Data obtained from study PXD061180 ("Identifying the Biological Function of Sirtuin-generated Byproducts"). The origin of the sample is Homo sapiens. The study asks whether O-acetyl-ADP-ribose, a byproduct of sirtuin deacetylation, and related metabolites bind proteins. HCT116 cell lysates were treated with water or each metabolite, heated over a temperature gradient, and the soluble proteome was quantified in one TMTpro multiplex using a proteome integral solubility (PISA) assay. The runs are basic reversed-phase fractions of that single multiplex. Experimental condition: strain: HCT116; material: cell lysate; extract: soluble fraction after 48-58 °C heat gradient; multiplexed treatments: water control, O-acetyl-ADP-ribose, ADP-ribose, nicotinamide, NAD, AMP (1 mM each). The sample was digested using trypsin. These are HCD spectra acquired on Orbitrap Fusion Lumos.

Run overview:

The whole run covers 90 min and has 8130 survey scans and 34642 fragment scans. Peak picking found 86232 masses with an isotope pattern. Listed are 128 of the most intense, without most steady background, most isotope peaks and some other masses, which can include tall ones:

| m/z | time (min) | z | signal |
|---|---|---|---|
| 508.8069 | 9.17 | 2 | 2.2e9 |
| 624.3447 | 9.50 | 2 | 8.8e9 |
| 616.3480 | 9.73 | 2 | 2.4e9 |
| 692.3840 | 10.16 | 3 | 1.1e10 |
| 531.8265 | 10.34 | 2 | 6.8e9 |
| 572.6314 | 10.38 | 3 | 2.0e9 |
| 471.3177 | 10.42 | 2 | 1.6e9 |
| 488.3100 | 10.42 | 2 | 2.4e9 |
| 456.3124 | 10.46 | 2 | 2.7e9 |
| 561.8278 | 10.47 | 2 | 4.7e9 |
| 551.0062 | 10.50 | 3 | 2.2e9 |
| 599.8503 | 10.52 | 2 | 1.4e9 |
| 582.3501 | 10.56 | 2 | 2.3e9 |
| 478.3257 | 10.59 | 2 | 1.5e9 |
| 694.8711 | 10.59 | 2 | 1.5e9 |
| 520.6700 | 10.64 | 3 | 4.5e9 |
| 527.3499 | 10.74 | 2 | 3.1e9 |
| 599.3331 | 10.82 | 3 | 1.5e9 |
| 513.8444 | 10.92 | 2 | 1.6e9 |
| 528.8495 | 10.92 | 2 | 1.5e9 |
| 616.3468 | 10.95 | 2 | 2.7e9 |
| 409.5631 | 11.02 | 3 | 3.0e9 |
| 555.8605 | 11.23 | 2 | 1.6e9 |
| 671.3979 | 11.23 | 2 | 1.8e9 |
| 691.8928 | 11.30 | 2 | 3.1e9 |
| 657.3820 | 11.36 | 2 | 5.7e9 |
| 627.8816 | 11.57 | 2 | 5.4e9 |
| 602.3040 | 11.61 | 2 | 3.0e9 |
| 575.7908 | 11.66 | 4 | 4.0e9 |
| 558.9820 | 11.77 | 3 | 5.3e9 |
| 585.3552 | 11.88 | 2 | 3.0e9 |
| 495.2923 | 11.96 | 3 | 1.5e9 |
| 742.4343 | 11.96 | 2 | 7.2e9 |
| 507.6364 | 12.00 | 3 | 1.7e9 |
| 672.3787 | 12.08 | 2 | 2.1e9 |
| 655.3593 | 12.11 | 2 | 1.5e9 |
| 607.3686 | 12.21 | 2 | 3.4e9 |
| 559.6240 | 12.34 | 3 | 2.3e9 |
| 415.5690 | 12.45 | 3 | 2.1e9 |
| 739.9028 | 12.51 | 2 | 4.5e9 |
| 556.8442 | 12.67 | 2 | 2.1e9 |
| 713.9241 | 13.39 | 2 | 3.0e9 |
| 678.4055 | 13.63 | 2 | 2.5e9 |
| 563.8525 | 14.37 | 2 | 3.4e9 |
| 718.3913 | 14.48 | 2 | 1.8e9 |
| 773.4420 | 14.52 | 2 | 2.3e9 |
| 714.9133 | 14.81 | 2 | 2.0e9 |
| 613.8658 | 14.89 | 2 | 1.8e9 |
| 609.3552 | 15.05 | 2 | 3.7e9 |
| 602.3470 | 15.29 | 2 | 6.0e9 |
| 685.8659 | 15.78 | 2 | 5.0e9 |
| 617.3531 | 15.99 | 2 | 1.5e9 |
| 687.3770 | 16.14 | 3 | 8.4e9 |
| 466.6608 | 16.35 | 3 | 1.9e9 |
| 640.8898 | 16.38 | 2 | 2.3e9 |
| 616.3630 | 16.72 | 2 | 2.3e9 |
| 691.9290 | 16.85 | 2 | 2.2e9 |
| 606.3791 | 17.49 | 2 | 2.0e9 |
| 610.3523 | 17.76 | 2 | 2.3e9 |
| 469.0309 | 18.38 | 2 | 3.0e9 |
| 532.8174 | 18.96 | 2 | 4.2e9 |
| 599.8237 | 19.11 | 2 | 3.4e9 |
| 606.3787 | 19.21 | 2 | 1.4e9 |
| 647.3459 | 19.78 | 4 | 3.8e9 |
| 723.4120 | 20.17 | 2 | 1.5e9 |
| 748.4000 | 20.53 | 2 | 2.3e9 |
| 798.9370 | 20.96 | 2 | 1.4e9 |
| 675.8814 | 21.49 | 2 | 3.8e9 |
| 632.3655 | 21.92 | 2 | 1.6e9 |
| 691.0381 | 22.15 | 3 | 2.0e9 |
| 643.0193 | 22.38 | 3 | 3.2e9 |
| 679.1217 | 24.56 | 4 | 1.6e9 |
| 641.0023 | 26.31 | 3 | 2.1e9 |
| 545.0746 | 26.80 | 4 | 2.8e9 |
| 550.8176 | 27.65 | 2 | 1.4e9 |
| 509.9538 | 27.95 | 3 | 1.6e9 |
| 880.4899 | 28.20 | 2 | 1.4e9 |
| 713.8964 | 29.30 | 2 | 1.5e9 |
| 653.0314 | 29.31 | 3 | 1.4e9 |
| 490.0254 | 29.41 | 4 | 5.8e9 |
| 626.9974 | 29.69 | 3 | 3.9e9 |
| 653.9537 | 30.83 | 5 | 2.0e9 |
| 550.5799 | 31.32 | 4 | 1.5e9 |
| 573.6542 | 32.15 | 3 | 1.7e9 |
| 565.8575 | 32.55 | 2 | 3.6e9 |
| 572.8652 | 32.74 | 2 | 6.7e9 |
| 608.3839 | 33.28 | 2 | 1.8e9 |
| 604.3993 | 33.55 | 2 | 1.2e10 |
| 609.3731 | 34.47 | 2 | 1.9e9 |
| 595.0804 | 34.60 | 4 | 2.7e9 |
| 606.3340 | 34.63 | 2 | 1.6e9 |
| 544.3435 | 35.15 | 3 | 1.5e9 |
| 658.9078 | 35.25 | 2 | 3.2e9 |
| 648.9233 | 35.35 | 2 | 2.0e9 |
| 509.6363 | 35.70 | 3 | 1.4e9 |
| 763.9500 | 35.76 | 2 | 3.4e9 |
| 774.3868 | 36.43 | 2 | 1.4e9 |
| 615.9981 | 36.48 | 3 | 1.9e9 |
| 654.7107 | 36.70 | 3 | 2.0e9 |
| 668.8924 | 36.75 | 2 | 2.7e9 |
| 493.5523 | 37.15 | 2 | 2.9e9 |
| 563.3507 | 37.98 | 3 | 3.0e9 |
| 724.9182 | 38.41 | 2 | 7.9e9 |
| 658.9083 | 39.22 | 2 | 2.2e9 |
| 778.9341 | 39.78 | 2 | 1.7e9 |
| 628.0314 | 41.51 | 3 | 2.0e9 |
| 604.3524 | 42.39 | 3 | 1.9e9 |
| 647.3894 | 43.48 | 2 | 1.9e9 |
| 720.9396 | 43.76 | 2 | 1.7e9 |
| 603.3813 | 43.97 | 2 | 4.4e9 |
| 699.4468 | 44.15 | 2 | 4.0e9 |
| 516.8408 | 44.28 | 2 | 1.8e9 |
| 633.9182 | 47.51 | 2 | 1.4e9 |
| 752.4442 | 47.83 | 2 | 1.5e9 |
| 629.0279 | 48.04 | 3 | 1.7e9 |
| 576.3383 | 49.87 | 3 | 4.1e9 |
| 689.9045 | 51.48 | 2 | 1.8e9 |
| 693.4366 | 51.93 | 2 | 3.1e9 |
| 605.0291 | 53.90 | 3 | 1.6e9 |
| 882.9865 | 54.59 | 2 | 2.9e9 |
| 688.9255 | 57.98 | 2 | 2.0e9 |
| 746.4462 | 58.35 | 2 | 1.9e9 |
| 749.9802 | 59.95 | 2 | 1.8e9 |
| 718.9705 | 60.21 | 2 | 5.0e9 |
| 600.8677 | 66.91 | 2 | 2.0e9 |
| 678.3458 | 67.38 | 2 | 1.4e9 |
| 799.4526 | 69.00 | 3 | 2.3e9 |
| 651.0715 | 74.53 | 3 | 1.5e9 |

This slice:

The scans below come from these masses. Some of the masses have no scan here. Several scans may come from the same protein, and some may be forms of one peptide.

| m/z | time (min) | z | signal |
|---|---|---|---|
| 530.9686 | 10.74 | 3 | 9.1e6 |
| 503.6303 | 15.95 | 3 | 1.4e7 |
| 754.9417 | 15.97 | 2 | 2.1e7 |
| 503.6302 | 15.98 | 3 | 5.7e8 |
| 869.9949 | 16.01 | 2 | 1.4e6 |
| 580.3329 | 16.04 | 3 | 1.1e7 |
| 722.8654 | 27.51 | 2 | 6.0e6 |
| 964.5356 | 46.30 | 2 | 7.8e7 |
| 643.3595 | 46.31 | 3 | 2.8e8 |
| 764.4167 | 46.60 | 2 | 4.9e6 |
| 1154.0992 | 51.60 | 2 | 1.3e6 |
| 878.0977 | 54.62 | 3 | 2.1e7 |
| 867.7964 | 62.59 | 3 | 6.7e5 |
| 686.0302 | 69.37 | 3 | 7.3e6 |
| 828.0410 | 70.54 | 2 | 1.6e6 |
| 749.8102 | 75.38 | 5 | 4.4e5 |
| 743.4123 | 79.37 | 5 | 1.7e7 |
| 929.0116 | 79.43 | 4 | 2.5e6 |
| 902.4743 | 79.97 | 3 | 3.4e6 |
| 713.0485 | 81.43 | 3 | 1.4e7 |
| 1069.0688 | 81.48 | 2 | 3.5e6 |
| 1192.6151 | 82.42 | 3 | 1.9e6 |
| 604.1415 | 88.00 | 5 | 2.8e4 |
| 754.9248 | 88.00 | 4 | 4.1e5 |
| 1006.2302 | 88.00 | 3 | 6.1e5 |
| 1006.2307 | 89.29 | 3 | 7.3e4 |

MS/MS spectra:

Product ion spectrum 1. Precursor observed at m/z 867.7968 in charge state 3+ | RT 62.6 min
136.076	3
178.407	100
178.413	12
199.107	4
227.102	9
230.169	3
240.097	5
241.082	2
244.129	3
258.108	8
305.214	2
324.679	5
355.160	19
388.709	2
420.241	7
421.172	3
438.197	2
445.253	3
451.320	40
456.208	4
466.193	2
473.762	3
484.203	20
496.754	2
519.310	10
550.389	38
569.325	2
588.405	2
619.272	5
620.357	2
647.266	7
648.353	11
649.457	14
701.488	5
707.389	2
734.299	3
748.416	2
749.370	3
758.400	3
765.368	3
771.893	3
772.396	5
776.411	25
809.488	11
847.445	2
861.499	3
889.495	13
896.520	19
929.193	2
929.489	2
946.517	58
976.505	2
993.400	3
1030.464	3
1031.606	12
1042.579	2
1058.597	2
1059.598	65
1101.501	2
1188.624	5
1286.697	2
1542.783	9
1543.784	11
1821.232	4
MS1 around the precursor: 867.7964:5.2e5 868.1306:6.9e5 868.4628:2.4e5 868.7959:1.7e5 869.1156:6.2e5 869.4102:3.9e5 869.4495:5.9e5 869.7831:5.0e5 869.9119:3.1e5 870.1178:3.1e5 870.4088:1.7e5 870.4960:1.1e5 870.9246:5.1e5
Peptide call: [TMTpro]-DVEQLGIPEQEYSC[Carbamidomethyl]VVK[TMTpro]
Est. probability: 0.98
Competing matches: none close
Ions assigned: 136.076: imm Y, 199.107: int PE-CO, 227.102: int PE, 240.097: int EQ-H2O, 258.108: int EQ, 305.214: cleaved tag, 355.160: int PEQ, 420.241: b1, 421.172: int QEY, 451.320: y1, 484.203: int PEQE, 519.310: b2, 550.389: y2, 620.357: a3, 647.266: int PEQEY, 648.353: b3, 649.457: y3, 734.299: int PEQEYS, 748.416: a4, 758.400: b4-H2O, 771.893: y10²⁺, 772.396: y10²⁺ iso1, 776.411: b4, 809.488: y4, 861.499: a5, 889.495: b5, 896.520: y5, 929.489: b6-NH3, 946.517: b6, 1031.606: a7, 1042.579: b7-NH3, 1059.598: b7, 1188.624: y7

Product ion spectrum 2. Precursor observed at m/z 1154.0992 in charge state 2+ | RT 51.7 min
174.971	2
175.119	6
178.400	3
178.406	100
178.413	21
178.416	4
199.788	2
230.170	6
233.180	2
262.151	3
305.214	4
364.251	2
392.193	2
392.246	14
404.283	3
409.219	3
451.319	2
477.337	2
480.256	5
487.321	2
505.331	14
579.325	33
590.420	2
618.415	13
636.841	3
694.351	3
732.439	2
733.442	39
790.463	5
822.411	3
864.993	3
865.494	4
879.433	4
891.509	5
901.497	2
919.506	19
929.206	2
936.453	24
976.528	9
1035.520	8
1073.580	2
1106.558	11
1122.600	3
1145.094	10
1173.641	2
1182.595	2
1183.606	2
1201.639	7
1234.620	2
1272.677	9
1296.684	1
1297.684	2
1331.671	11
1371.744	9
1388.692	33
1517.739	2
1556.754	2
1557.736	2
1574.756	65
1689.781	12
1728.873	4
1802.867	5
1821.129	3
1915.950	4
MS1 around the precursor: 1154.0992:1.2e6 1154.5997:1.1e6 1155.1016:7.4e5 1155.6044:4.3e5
Peptide call: [TMTpro]-SLLDGEGPQAVGGQDVAFSR
Est. probability: 0.99
Competing matches: none close
Ions assigned: 175.119: y1, 262.151: y2, 305.214: cleaved tag, 364.251: a1, 392.193: y3-NH3, 392.246: b1, 409.219: y3, 477.337: a2, 480.256: y4, 487.321: b2-H2O, 505.331: b2, 579.325: y5, 590.420: a3, 618.415: b3, 694.351: y6, 733.442: b4, 790.463: b5, 822.411: y7, 879.433: y8, 891.509: a6, 901.497: b6-H2O, 919.506: b6, 936.453: y9, 976.528: b7, 1035.520: y10, 1073.580: b8, 1106.558: y11, 1145.094: p-H2O²⁺, 1173.641: a9, 1201.639: b9, 1234.620: y12, 1272.677: b10, 1331.671: y13, 1371.744: b11, 1388.692: y14, 1517.739: y15, 1556.754: y16-H2O, 1557.736: y16-NH3, 1574.756: y16, 1689.781: y17, 1728.873: b15, 1802.867: y18, 1915.950: y19

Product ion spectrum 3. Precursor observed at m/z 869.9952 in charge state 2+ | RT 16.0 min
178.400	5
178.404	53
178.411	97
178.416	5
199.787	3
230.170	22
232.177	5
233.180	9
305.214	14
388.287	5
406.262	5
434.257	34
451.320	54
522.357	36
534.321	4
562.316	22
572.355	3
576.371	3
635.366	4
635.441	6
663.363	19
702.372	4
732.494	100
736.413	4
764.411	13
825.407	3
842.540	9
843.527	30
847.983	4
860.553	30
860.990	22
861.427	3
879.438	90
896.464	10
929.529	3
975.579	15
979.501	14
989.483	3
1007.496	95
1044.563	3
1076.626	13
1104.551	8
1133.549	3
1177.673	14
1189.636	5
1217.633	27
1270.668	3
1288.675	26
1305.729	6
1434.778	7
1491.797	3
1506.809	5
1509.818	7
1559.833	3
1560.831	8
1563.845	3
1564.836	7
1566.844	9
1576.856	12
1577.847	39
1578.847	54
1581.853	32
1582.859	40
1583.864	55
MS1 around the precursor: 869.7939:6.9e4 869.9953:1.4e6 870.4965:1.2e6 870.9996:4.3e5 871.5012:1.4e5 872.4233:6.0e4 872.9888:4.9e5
Peptide call: [TMTpro]-EQTTDQPLAK[TMTpro]
Est. probability: 0.99
Competing matches: none close
Ions assigned: 305.214: cleaved tag, 406.262: a1, 434.257: b1, 451.320: y1, 522.357: y2, 534.321: a2, 562.316: b2, 635.366: a3, 635.441: y3, 663.363: b3, 732.494: y4, 736.413: a4, 764.411: b4, 843.527: y5-NH3, 860.553: y5, 860.990: p-H2O²⁺, 861.427: b5-H2O, 879.438: b5, 975.579: y6, 979.501: a6, 989.483: b6-H2O, 1007.496: b6, 1076.626: y7, 1104.551: b7, 1177.673: y8, 1189.636: a8, 1217.633: b8, 1270.668: b9-H2O, 1288.675: b9, 1305.729: y9

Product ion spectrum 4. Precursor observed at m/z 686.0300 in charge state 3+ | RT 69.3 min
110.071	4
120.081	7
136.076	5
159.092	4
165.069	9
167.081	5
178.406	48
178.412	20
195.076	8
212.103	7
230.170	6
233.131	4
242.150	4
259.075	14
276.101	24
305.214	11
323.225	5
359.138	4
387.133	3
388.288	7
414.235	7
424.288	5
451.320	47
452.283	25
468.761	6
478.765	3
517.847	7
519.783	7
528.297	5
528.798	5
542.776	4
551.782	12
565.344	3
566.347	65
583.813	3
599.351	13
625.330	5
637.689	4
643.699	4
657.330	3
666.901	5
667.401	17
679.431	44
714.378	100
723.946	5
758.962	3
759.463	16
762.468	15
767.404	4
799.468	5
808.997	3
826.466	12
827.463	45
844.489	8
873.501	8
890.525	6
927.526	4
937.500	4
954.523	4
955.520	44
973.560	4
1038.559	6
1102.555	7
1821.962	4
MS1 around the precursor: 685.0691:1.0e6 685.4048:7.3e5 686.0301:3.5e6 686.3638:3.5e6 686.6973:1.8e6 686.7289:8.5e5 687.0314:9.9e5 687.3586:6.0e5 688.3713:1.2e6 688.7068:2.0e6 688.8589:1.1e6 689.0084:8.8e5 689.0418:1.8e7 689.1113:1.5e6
Peptide call: [TMTpro]-FFDLQM[Oxidation]QM[Oxidation]LDK[TMTpro]
Est. probability: 0.99
Competing matches: none close
Ions assigned: 120.081: imm F, 242.150: int LQ, 276.101: int QM[Oxidation], 305.214: cleaved tag, 424.288: a1, 451.320: y1, 452.283: b1, 468.761: y5-H2O²⁺, 542.776: y6-NH3²⁺, 566.347: y2, 599.351: b2, 679.431: y3, 714.378: b3, 762.468: y4-CH4SO, 799.468: a4, 826.466: y4, 827.463: b4, 890.525: y5-CH4SO, 927.526: a5, 954.523: y5, 955.520: b5, 1038.559: b6-CH4SO, 1102.555: b6

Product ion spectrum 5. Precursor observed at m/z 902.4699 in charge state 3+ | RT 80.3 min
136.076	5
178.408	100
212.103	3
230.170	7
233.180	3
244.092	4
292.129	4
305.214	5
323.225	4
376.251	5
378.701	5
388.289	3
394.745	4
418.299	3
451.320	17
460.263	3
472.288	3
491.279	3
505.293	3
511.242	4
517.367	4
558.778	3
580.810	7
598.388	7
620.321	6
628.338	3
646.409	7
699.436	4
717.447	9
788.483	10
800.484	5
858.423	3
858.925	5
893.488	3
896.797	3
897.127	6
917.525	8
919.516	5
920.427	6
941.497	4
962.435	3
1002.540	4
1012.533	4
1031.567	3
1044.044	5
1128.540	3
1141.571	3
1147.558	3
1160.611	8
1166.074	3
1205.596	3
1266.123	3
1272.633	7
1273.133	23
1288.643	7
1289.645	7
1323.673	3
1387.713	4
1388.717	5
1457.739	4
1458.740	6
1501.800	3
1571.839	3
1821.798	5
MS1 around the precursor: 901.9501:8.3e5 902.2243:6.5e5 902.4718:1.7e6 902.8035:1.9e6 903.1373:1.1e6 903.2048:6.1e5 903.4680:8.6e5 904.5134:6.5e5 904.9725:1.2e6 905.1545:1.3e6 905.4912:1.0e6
Peptide call: [TMTpro]-AEDNADTLALVFEAPNQEK[TMTpro] with a sodium ion in place of a proton (+21.982 Da) (unlocalised)
Est. probability: 0.90
Competing matches: none close
Ions assigned: 305.214: cleaved tag, 376.251: b1, 451.320: y1, 460.263: y5²⁺, 505.293: b2, 620.321: b3, 893.488: y13²⁺, 896.797: p-NH3³⁺, 897.127: p-NH3³⁺ iso1, 919.516: y5, 920.427: b6, 1141.571: y7, 1205.596: b9, 1288.643: y8, 1289.645: y8 iso1, 1387.713: y9, 1388.717: y9 iso1, 1571.839: y11

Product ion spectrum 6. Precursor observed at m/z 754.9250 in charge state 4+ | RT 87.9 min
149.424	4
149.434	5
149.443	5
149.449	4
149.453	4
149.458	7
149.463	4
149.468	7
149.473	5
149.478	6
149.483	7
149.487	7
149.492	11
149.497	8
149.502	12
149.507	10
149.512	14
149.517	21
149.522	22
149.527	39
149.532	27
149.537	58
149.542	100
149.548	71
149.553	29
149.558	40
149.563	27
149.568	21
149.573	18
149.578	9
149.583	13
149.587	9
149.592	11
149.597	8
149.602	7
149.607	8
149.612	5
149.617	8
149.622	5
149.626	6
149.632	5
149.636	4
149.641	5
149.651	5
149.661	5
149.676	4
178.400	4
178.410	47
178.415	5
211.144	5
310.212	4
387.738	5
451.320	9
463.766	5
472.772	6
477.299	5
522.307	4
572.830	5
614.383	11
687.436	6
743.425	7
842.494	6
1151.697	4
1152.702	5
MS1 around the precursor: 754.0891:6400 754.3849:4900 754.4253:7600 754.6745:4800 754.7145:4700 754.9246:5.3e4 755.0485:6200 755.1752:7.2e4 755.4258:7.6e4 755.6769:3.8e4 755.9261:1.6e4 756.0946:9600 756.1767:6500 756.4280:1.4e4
Peptide call: [TMTpro]-ATPLSSTVTLSMSADVPLVVEYK[TMTpro]
Est. probability: 0.90
Competing matches: none close
Ions assigned: 451.320: y1, 477.299: b2, 614.383: y2, 687.436: b4, 743.425: y3, 842.494: y4, 1151.697: y7, 1152.702: y7 iso1

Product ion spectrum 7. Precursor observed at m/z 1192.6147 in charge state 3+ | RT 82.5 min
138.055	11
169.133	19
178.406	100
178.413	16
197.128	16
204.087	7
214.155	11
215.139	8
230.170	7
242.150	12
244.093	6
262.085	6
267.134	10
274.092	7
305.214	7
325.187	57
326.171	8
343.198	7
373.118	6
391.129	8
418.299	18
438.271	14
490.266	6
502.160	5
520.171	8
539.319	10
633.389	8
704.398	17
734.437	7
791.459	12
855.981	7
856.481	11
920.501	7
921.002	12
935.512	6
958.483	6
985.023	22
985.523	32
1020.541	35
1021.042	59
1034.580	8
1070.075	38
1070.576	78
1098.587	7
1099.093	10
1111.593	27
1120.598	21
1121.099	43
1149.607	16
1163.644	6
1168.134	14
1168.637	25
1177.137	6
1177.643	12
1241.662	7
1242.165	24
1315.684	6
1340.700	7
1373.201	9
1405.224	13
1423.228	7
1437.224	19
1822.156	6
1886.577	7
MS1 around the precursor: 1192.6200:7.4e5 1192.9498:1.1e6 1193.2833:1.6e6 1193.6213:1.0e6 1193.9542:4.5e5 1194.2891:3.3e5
Peptide call: [TMTpro]-LSQTSNVDK[TMTpro]EEEAVTIEM[Oxidation]NEPVQLTF
Est. probability: 0.99
Competing matches: none close
Ions assigned: 267.134: y2, 305.214: cleaved tag, 325.187: int PVQ, 326.171: int EPV, 343.198: int QLT, 373.118: int EM[Oxidation]N-H2O, 391.129: int EM[Oxidation]N, 418.299: b1, 438.271: int PVQL, 490.266: y4-H2O, 520.171: int EM[Oxidation]NE, 539.319: int PVQLT, 633.389: b3, 704.398: y6, 734.437: b4, 791.459: b9²⁺, 855.981: b10²⁺, 856.481: b10²⁺ iso1, 920.501: b11²⁺, 921.002: b11²⁺ iso1, 935.512: b6, 985.023: b12²⁺, 985.523: b12²⁺ iso1, 1020.541: b13²⁺, 1021.042: b13²⁺ iso1, 1034.580: b7, 1070.075: b14²⁺, 1070.576: b14²⁺ iso1, 1111.593: b15-H2O²⁺, 1120.598: b15²⁺, 1121.099: b15²⁺ iso1, 1149.607: b8, 1168.134: b16-H2O²⁺, 1168.637: b16-NH3²⁺, 1177.137: b16²⁺, 1177.643: b16²⁺ iso1, 1241.662: b17²⁺

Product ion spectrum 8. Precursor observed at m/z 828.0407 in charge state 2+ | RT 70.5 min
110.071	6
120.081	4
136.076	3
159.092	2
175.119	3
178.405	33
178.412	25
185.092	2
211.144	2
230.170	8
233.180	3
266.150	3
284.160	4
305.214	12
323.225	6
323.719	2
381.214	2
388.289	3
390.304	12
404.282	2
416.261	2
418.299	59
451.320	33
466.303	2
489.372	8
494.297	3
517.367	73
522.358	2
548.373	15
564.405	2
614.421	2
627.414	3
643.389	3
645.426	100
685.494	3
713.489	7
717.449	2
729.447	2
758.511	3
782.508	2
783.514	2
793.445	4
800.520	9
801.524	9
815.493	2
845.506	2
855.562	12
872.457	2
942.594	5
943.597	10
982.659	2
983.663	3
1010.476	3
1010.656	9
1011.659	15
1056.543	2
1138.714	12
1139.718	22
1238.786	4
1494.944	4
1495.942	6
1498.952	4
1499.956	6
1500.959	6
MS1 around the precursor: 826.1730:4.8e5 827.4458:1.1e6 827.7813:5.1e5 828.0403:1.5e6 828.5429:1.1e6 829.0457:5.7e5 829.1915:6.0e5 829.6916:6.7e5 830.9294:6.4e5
Peptide call: [TMTpro]-LVPVSPLPPK[TMTpro]
Est. probability: 0.99
Competing matches: none close
Ions assigned: 185.092: int SP, 211.144: int PL, 266.150: int PVS-H2O, 284.160: int PVS, 305.214: cleaved tag, 381.214: int PVSP, 390.304: a1, 418.299: b1, 451.320: y1, 489.372: a2, 494.297: int PVSPL, 517.367: b2, 548.373: y2, 614.421: b3, 627.414: y3-H2O, 645.426: y3, 685.494: a4, 713.489: b4, 758.511: y4, 782.508: b5-H2O, 800.520: b5, 801.524: b5 iso1, 855.562: y5, 942.594: y6, 982.659: a7, 1010.656: b7, 1138.714: y8

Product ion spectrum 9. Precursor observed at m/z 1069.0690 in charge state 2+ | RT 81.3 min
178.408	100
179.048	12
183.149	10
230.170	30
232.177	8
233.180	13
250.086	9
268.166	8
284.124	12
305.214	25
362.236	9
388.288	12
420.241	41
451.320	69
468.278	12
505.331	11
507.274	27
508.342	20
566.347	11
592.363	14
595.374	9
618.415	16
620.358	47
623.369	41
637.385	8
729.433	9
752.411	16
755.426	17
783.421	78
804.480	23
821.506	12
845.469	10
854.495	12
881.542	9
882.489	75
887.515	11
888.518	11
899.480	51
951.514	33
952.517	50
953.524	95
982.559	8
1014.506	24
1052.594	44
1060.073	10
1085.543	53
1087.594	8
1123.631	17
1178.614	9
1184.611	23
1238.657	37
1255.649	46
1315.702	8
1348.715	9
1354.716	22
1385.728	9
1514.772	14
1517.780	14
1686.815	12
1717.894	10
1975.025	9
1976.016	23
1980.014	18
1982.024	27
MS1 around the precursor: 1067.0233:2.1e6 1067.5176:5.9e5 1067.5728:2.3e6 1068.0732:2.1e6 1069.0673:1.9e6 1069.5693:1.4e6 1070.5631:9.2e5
Peptide call: [TMTpro]-DSLYVAVADFEGDK[TMTpro]
Est. probability: 0.99
Competing matches: none close
Ions assigned: 305.214: cleaved tag, 420.241: b1, 451.320: y1, 507.274: b2, 566.347: y2, 592.363: a3, 620.358: b3, 623.369: y3, 752.411: y4, 755.426: a4, 783.421: b4, 854.495: a5, 882.489: b5, 899.480: y5, 953.524: b6, 1014.506: y6, 1052.594: b7, 1060.073: p-H2O²⁺, 1085.543: y7, 1123.631: b8, 1184.611: y8, 1238.657: b9, 1255.649: y9, 1354.716: y10, 1385.728: b10, 1514.772: b11, 1517.780: y11, 1686.815: b13, 1717.894: y13

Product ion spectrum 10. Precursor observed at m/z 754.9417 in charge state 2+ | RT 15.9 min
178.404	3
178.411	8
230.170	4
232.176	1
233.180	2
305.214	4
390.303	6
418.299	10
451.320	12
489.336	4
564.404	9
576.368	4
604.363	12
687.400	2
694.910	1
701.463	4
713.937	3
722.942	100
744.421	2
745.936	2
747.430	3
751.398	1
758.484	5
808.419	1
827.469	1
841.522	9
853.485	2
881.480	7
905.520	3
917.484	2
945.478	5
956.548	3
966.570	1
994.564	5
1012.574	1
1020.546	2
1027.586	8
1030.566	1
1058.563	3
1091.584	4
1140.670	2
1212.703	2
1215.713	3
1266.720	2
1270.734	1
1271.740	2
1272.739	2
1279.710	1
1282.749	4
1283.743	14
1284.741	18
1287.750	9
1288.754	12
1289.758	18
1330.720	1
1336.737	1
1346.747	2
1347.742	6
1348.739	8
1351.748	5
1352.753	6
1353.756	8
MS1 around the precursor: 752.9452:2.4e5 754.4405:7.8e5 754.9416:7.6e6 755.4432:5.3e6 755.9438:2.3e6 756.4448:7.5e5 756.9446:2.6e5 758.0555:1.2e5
Peptide call: [TMTpro]-IADM[Oxidation]GHLK[TMTpro]
Est. probability: 0.99
Competing matches: none close
Ions assigned: 305.214: cleaved tag, 390.303: a1, 418.299: b1, 451.320: y1, 489.336: b2, 564.404: y2, 576.368: a3, 604.363: b3, 687.400: b4-CH4SO, 701.463: y3, 722.942: p-CH4SO²⁺, 744.421: b5-CH4SO, 745.936: p-H2O²⁺, 751.398: b4, 758.484: y4, 808.419: b5, 841.522: y5-CH4SO, 881.480: b6-CH4SO, 905.520: y5, 917.484: a6, 945.478: b6, 956.548: y6-CH4SO, 994.564: b7-CH4SO, 1020.546: y6, 1027.586: y7-CH4SO, 1030.566: a7, 1058.563: b7, 1091.584: y7

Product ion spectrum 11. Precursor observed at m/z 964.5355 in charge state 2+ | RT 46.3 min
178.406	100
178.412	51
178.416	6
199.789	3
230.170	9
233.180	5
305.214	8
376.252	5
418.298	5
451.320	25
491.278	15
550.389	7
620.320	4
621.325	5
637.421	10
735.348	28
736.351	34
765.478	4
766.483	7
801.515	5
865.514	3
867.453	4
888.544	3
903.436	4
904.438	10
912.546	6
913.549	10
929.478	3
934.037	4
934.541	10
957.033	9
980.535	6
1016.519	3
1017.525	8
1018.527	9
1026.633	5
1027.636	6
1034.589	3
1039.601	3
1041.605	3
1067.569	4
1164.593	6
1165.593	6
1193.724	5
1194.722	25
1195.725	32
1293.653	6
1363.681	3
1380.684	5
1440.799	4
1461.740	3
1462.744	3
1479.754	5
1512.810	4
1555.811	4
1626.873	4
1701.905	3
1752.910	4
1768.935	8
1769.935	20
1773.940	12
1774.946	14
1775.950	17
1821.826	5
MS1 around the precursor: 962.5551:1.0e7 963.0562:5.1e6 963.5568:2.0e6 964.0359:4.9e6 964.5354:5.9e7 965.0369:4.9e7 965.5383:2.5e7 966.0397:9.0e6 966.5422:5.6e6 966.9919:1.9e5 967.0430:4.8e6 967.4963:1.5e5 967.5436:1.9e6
Peptide call: [TMTpro]-ADEDPALFQSVK[TMTpro]
Est. probability: 0.99
Competing matches: none close
Ions assigned: 305.214: cleaved tag, 376.252: b1, 451.320: y1, 491.278: b2, 550.389: y2, 620.320: b3, 637.421: y3, 735.348: b4, 765.478: y4, 903.436: b6, 912.546: y5, 1016.519: b7, 1193.724: y8

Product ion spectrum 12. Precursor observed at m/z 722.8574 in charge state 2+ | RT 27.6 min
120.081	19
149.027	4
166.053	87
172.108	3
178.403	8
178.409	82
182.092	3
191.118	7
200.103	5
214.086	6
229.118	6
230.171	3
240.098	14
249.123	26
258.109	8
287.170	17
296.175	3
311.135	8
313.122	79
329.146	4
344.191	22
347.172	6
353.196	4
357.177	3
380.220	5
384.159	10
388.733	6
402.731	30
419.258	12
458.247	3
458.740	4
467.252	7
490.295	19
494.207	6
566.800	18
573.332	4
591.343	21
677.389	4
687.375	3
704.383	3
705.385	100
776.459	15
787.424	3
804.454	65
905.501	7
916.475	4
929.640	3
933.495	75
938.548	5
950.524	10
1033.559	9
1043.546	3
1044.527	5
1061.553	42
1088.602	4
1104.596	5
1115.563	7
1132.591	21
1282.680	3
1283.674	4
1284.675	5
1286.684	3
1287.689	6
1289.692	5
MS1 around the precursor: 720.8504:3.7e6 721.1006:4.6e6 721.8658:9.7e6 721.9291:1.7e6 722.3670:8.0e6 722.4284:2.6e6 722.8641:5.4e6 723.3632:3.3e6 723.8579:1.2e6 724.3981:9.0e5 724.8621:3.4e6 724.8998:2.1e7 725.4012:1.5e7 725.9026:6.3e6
Peptide call: [TMTpro]-NATNVEQAFM[Oxidation]
Est. probability: 0.99
Competing matches: none close
Ions assigned: 120.081: imm F, 166.053: y1, 172.108: int QA-CO, 200.103: int QA, 229.118: int VE, 240.098: int EQ-H2O, 249.123: y2-CH4SO, 258.109: int EQ, 311.135: int EQA-H2O, 313.122: y2, 329.146: int EQA, 347.172: int QAF, 357.177: int VEQ, 384.159: y3, 419.258: b1, 490.295: b2, 494.207: y4-H2O, 573.332: b3-H2O, 591.343: b3, 677.389: a4, 687.375: b4-H2O, 705.385: b4, 776.459: a5, 787.424: b5-NH3, 804.454: b5, 905.501: a6, 916.475: b6-NH3, 933.495: b6, 1033.559: a7, 1043.546: b7-H2O, 1044.527: b7-NH3, 1061.553: b7, 1104.596: a8, 1115.563: b8-NH3, 1132.591: b8

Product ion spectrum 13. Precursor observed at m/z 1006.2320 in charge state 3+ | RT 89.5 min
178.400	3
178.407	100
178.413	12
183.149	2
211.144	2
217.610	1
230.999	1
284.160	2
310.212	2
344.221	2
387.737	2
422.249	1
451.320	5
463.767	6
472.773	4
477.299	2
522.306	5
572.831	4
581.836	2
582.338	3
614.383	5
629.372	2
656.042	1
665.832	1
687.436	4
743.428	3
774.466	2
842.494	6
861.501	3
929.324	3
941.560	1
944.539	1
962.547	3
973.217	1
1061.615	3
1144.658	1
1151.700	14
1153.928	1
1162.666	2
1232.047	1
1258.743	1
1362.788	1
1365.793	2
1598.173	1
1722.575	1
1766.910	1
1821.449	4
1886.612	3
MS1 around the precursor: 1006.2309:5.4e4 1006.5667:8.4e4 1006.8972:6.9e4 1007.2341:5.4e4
Same neutral mass as scan 6, at another charge, but 2 min later. Shared peaks include that scan's b2, b4, y1, y2, y3, y4 and y7.
Peptide call: [TMTpro]-ATPLSSTVTLSMSADVPLVVEYK[TMTpro]
Est. probability: 0.99
Competing matches: none close
Ions assigned: 310.212: int VPL, 451.320: y1, 477.299: b2, 614.383: y2, 687.436: b4, 743.428: y3, 774.466: b5, 842.494: y4, 861.501: b6, 941.560: y5, 944.539: b7-H2O, 962.547: b7, 1061.615: b8, 1144.658: b9-H2O, 1151.700: y7, 1162.666: b9, 1362.788: b11, 1365.793: y9, 1766.910: b15

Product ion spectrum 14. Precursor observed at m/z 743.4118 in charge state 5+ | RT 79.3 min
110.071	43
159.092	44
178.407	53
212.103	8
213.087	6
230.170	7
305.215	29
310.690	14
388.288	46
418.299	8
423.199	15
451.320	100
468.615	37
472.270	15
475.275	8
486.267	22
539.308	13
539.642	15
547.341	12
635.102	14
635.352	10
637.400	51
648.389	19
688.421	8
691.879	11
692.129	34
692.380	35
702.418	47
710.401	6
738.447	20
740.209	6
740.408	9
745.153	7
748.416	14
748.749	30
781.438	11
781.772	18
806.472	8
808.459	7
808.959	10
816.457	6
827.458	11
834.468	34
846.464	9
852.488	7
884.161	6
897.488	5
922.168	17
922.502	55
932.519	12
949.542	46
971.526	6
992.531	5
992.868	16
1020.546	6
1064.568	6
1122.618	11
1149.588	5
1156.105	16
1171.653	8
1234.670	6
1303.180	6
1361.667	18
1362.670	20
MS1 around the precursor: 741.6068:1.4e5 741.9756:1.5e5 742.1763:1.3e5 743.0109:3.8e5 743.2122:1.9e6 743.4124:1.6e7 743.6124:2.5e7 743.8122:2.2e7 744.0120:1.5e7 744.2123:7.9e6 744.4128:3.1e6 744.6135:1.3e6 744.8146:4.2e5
Peptide call: [TMTpro]-IETWHK[TMTpro]PDLGTLENVHGLDPNTWK[TMTpro]
Est. probability: 0.99
Competing matches: none close
Ions assigned: 110.071: imm H, 159.092: imm W, 212.103: int PN, 213.087: int PD, 305.215: cleaved tag, 310.690: y2-NH3²⁺, 418.299: b1, 423.199: int HGLD, 451.320: y1, 468.615: b6³⁺, 475.275: y5²⁺, 486.267: b5²⁺, 539.308: b8³⁺, 539.642: b8³⁺ iso1, 547.341: b2, 637.400: y2, 648.389: b3, 702.418: b6²⁺, 710.401: b13³⁺, 738.447: y3, 748.416: b14³⁺, 748.749: b14³⁺ iso1, 781.438: b15³⁺, 781.772: b15³⁺ iso1, 806.472: a4, 808.459: b8²⁺, 808.959: b8²⁺ iso1, 816.457: b4-H2O, 834.468: b4, 852.488: y4, 922.168: b19³⁺, 922.502: b19³⁺ iso1, 932.519: y5-NH3, 949.542: y5, 971.526: b5, 992.531: b21³⁺, 992.868: b21³⁺ iso1, 1064.568: y6, 1171.653: b15²⁺, 1234.670: y8

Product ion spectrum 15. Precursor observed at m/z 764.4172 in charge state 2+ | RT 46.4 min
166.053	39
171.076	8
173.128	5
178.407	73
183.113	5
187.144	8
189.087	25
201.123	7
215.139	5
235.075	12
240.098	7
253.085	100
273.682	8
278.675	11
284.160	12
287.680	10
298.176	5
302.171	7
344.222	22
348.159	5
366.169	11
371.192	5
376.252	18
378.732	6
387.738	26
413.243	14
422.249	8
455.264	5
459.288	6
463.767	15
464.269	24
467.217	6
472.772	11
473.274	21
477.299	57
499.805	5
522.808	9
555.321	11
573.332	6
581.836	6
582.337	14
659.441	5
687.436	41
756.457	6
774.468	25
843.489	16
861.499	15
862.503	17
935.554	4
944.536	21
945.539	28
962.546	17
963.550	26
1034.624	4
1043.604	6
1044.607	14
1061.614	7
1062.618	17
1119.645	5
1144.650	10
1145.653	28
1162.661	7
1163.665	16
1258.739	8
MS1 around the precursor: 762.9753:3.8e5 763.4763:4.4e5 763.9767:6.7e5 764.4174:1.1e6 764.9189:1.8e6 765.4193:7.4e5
Relative to scan 13, this peptide measures about 1488.85 Da lighter. The peaks in common include scan 13's b2, b4, b5, b6, b7, b8 and b9.
Peptide call: [TMTpro]-ATPLSSTVTLSM[Oxidation]
Est. probability: 0.99
Competing matches: none close
Ions assigned: 166.053: y1, 173.128: int LS-CO, 183.113: int LS-H2O, 187.144: int TL-CO, 189.087: y2-CH4SO, 201.123: int LS, 215.139: int TL, 235.075: y2-H2O, 253.085: y2, 298.176: int PLS, 302.171: y3-CH4SO, 348.159: y3-H2O, 366.169: y3, 376.252: b1, 459.288: b2-H2O, 467.217: y4, 477.299: b2, 659.441: a4, 687.436: b4, 756.457: b5-H2O, 774.468: b5, 843.489: b6-H2O, 861.499: b6, 944.536: b7-H2O, 962.546: b7, 1043.604: b8-H2O, 1061.614: b8, 1144.650: b9-H2O, 1162.661: b9

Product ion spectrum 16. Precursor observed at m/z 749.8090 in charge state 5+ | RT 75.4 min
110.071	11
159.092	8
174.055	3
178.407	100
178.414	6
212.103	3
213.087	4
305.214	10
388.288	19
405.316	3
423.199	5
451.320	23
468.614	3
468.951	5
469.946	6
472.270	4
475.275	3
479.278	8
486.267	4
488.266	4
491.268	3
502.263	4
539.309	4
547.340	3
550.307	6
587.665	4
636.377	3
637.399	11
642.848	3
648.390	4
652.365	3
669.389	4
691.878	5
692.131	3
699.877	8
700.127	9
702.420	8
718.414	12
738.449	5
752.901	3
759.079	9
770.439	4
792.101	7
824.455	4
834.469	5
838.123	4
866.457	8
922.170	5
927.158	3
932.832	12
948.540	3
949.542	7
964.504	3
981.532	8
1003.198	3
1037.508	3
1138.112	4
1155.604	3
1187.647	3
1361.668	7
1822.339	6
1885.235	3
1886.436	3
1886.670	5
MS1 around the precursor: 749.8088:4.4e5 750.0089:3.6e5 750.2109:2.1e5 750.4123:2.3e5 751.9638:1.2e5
Against scan 14, this peptide measures about 31.99 Da heavier. Shared peaks include that scan's b2, b3, y1, y2, y3, y5 and y5²⁺. Moved by the same mass, divided by the ion's charge: scan 14's b4 to 866.457, b5²⁺ to 502.263, b6²⁺ to 718.414, b6³⁺ to 479.278, b8²⁺ to 824.455.
Peptide call: [TMTpro]-IETW[Dioxidation]HK[TMTpro]PDLGTLENVHGLDPNTWK[TMTpro]
Est. probability: 0.85
Competing matches: none close
Ions assigned: 110.071: imm H, 159.092: imm W, 305.214: cleaved tag, 423.199: int HGLD, 451.320: y1, 475.275: y5²⁺, 479.278: b6³⁺, 502.263: b5²⁺, 547.340: b2, 587.665: b9³⁺, 637.399: y2, 648.390: b3, 718.414: b6²⁺, 738.449: y3, 759.079: b14³⁺, 792.101: b15³⁺, 824.455: b8²⁺, 866.457: b4, 932.832: b19³⁺, 949.542: y5, 1003.198: b21³⁺, 1138.112: b14²⁺, 1155.604: y18²⁺, 1187.647: b15²⁺

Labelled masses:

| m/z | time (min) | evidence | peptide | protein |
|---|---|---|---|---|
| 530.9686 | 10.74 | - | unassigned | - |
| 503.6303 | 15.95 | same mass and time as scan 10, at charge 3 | [TMTpro]-IADM[Oxidation]GHLK[TMTpro] | PCNA |
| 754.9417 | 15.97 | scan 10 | [TMTpro]-IADM[Oxidation]GHLK[TMTpro] | PCNA |
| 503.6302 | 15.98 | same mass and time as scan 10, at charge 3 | [TMTpro]-IADM[Oxidation]GHLK[TMTpro] | PCNA |
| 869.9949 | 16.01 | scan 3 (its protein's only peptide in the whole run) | [TMTpro]-EQTTDQPLAK[TMTpro] | MALT1 (rests on one peptide) |
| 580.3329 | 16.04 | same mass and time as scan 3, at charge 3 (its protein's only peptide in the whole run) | [TMTpro]-EQTTDQPLAK[TMTpro] | MALT1 (rests on one peptide) |
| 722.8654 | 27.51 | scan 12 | [TMTpro]-NATNVEQAFM[Oxidation] | RAB1B (or a close relative) |
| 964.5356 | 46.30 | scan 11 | [TMTpro]-ADEDPALFQSVK[TMTpro] | PITPNB |
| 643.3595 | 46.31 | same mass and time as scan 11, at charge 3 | [TMTpro]-ADEDPALFQSVK[TMTpro] | PITPNB |
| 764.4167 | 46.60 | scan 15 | [TMTpro]-ATPLSSTVTLSM[Oxidation] | PCNA |
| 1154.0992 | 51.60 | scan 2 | [TMTpro]-SLLDGEGPQAVGGQDVAFSR | SH3PXD2B |
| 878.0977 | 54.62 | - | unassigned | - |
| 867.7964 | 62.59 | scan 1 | [TMTpro]-DVEQLGIPEQEYSC[Carbamidomethyl]VVK[TMTpro] | PCNA |
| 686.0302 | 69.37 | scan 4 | [TMTpro]-FFDLQM[Oxidation]QM[Oxidation]LDK[TMTpro] | SH3PXD2B |
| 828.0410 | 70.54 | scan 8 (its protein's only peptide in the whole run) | [TMTpro]-LVPVSPLPPK[TMTpro] | MOCS3 (rests on one peptide) |
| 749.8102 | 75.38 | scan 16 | [TMTpro]-IETW[Dioxidation]HK[TMTpro]PDLGTLENVHGLDPNTWK[TMTpro] | PITPNB |
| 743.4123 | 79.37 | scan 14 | [TMTpro]-IETWHK[TMTpro]PDLGTLENVHGLDPNTWK[TMTpro] | PITPNB |
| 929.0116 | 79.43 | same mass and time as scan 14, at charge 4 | [TMTpro]-IETWHK[TMTpro]PDLGTLENVHGLDPNTWK[TMTpro] | PITPNB |
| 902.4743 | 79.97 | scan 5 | [TMTpro]-AEDNADTLALVFEAPNQEK[TMTpro] with a sodium ion in place of a proton (+21.982 Da) (unlocalised) | PCNA |
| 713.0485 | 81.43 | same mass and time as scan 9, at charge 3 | [TMTpro]-DSLYVAVADFEGDK[TMTpro] | SH3PXD2B |
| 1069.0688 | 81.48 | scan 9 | [TMTpro]-DSLYVAVADFEGDK[TMTpro] | SH3PXD2B |
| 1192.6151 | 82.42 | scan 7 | [TMTpro]-LSQTSNVDK[TMTpro]EEEAVTIEM[Oxidation]NEPVQLTF | PCNA |
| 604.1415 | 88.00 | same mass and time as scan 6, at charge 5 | [TMTpro]-ATPLSSTVTLSMSADVPLVVEYK[TMTpro] | PCNA |
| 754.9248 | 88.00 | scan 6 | [TMTpro]-ATPLSSTVTLSMSADVPLVVEYK[TMTpro] | PCNA |
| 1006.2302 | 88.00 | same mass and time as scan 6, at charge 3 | [TMTpro]-ATPLSSTVTLSMSADVPLVVEYK[TMTpro] | PCNA |
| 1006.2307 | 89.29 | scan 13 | [TMTpro]-ATPLSSTVTLSMSADVPLVVEYK[TMTpro] | PCNA |

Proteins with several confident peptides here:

- Scans 1, 5, 6, 7, 10, 13 and 15: 6 peptides of Proliferating cell nuclear antigen (PCNA, P12004). These scans cover residues 92-110, 122-138, 182-207 and 218-248 of its 261 residues.
- Scans 2, 4 and 9: 3 peptides of SH3 and PX domain-containing protein 2B (SH3PXD2B, A1X283). These scans cover residues 48-58, 679-698 and 852-865 of its 911 residues.
- Scans 11, 14 and 16: 2 peptides of Phosphatidylinositol transfer protein beta isoform (PITPNB, P48739). These scans cover residues 111-134 and 156-167 of its 271 residues.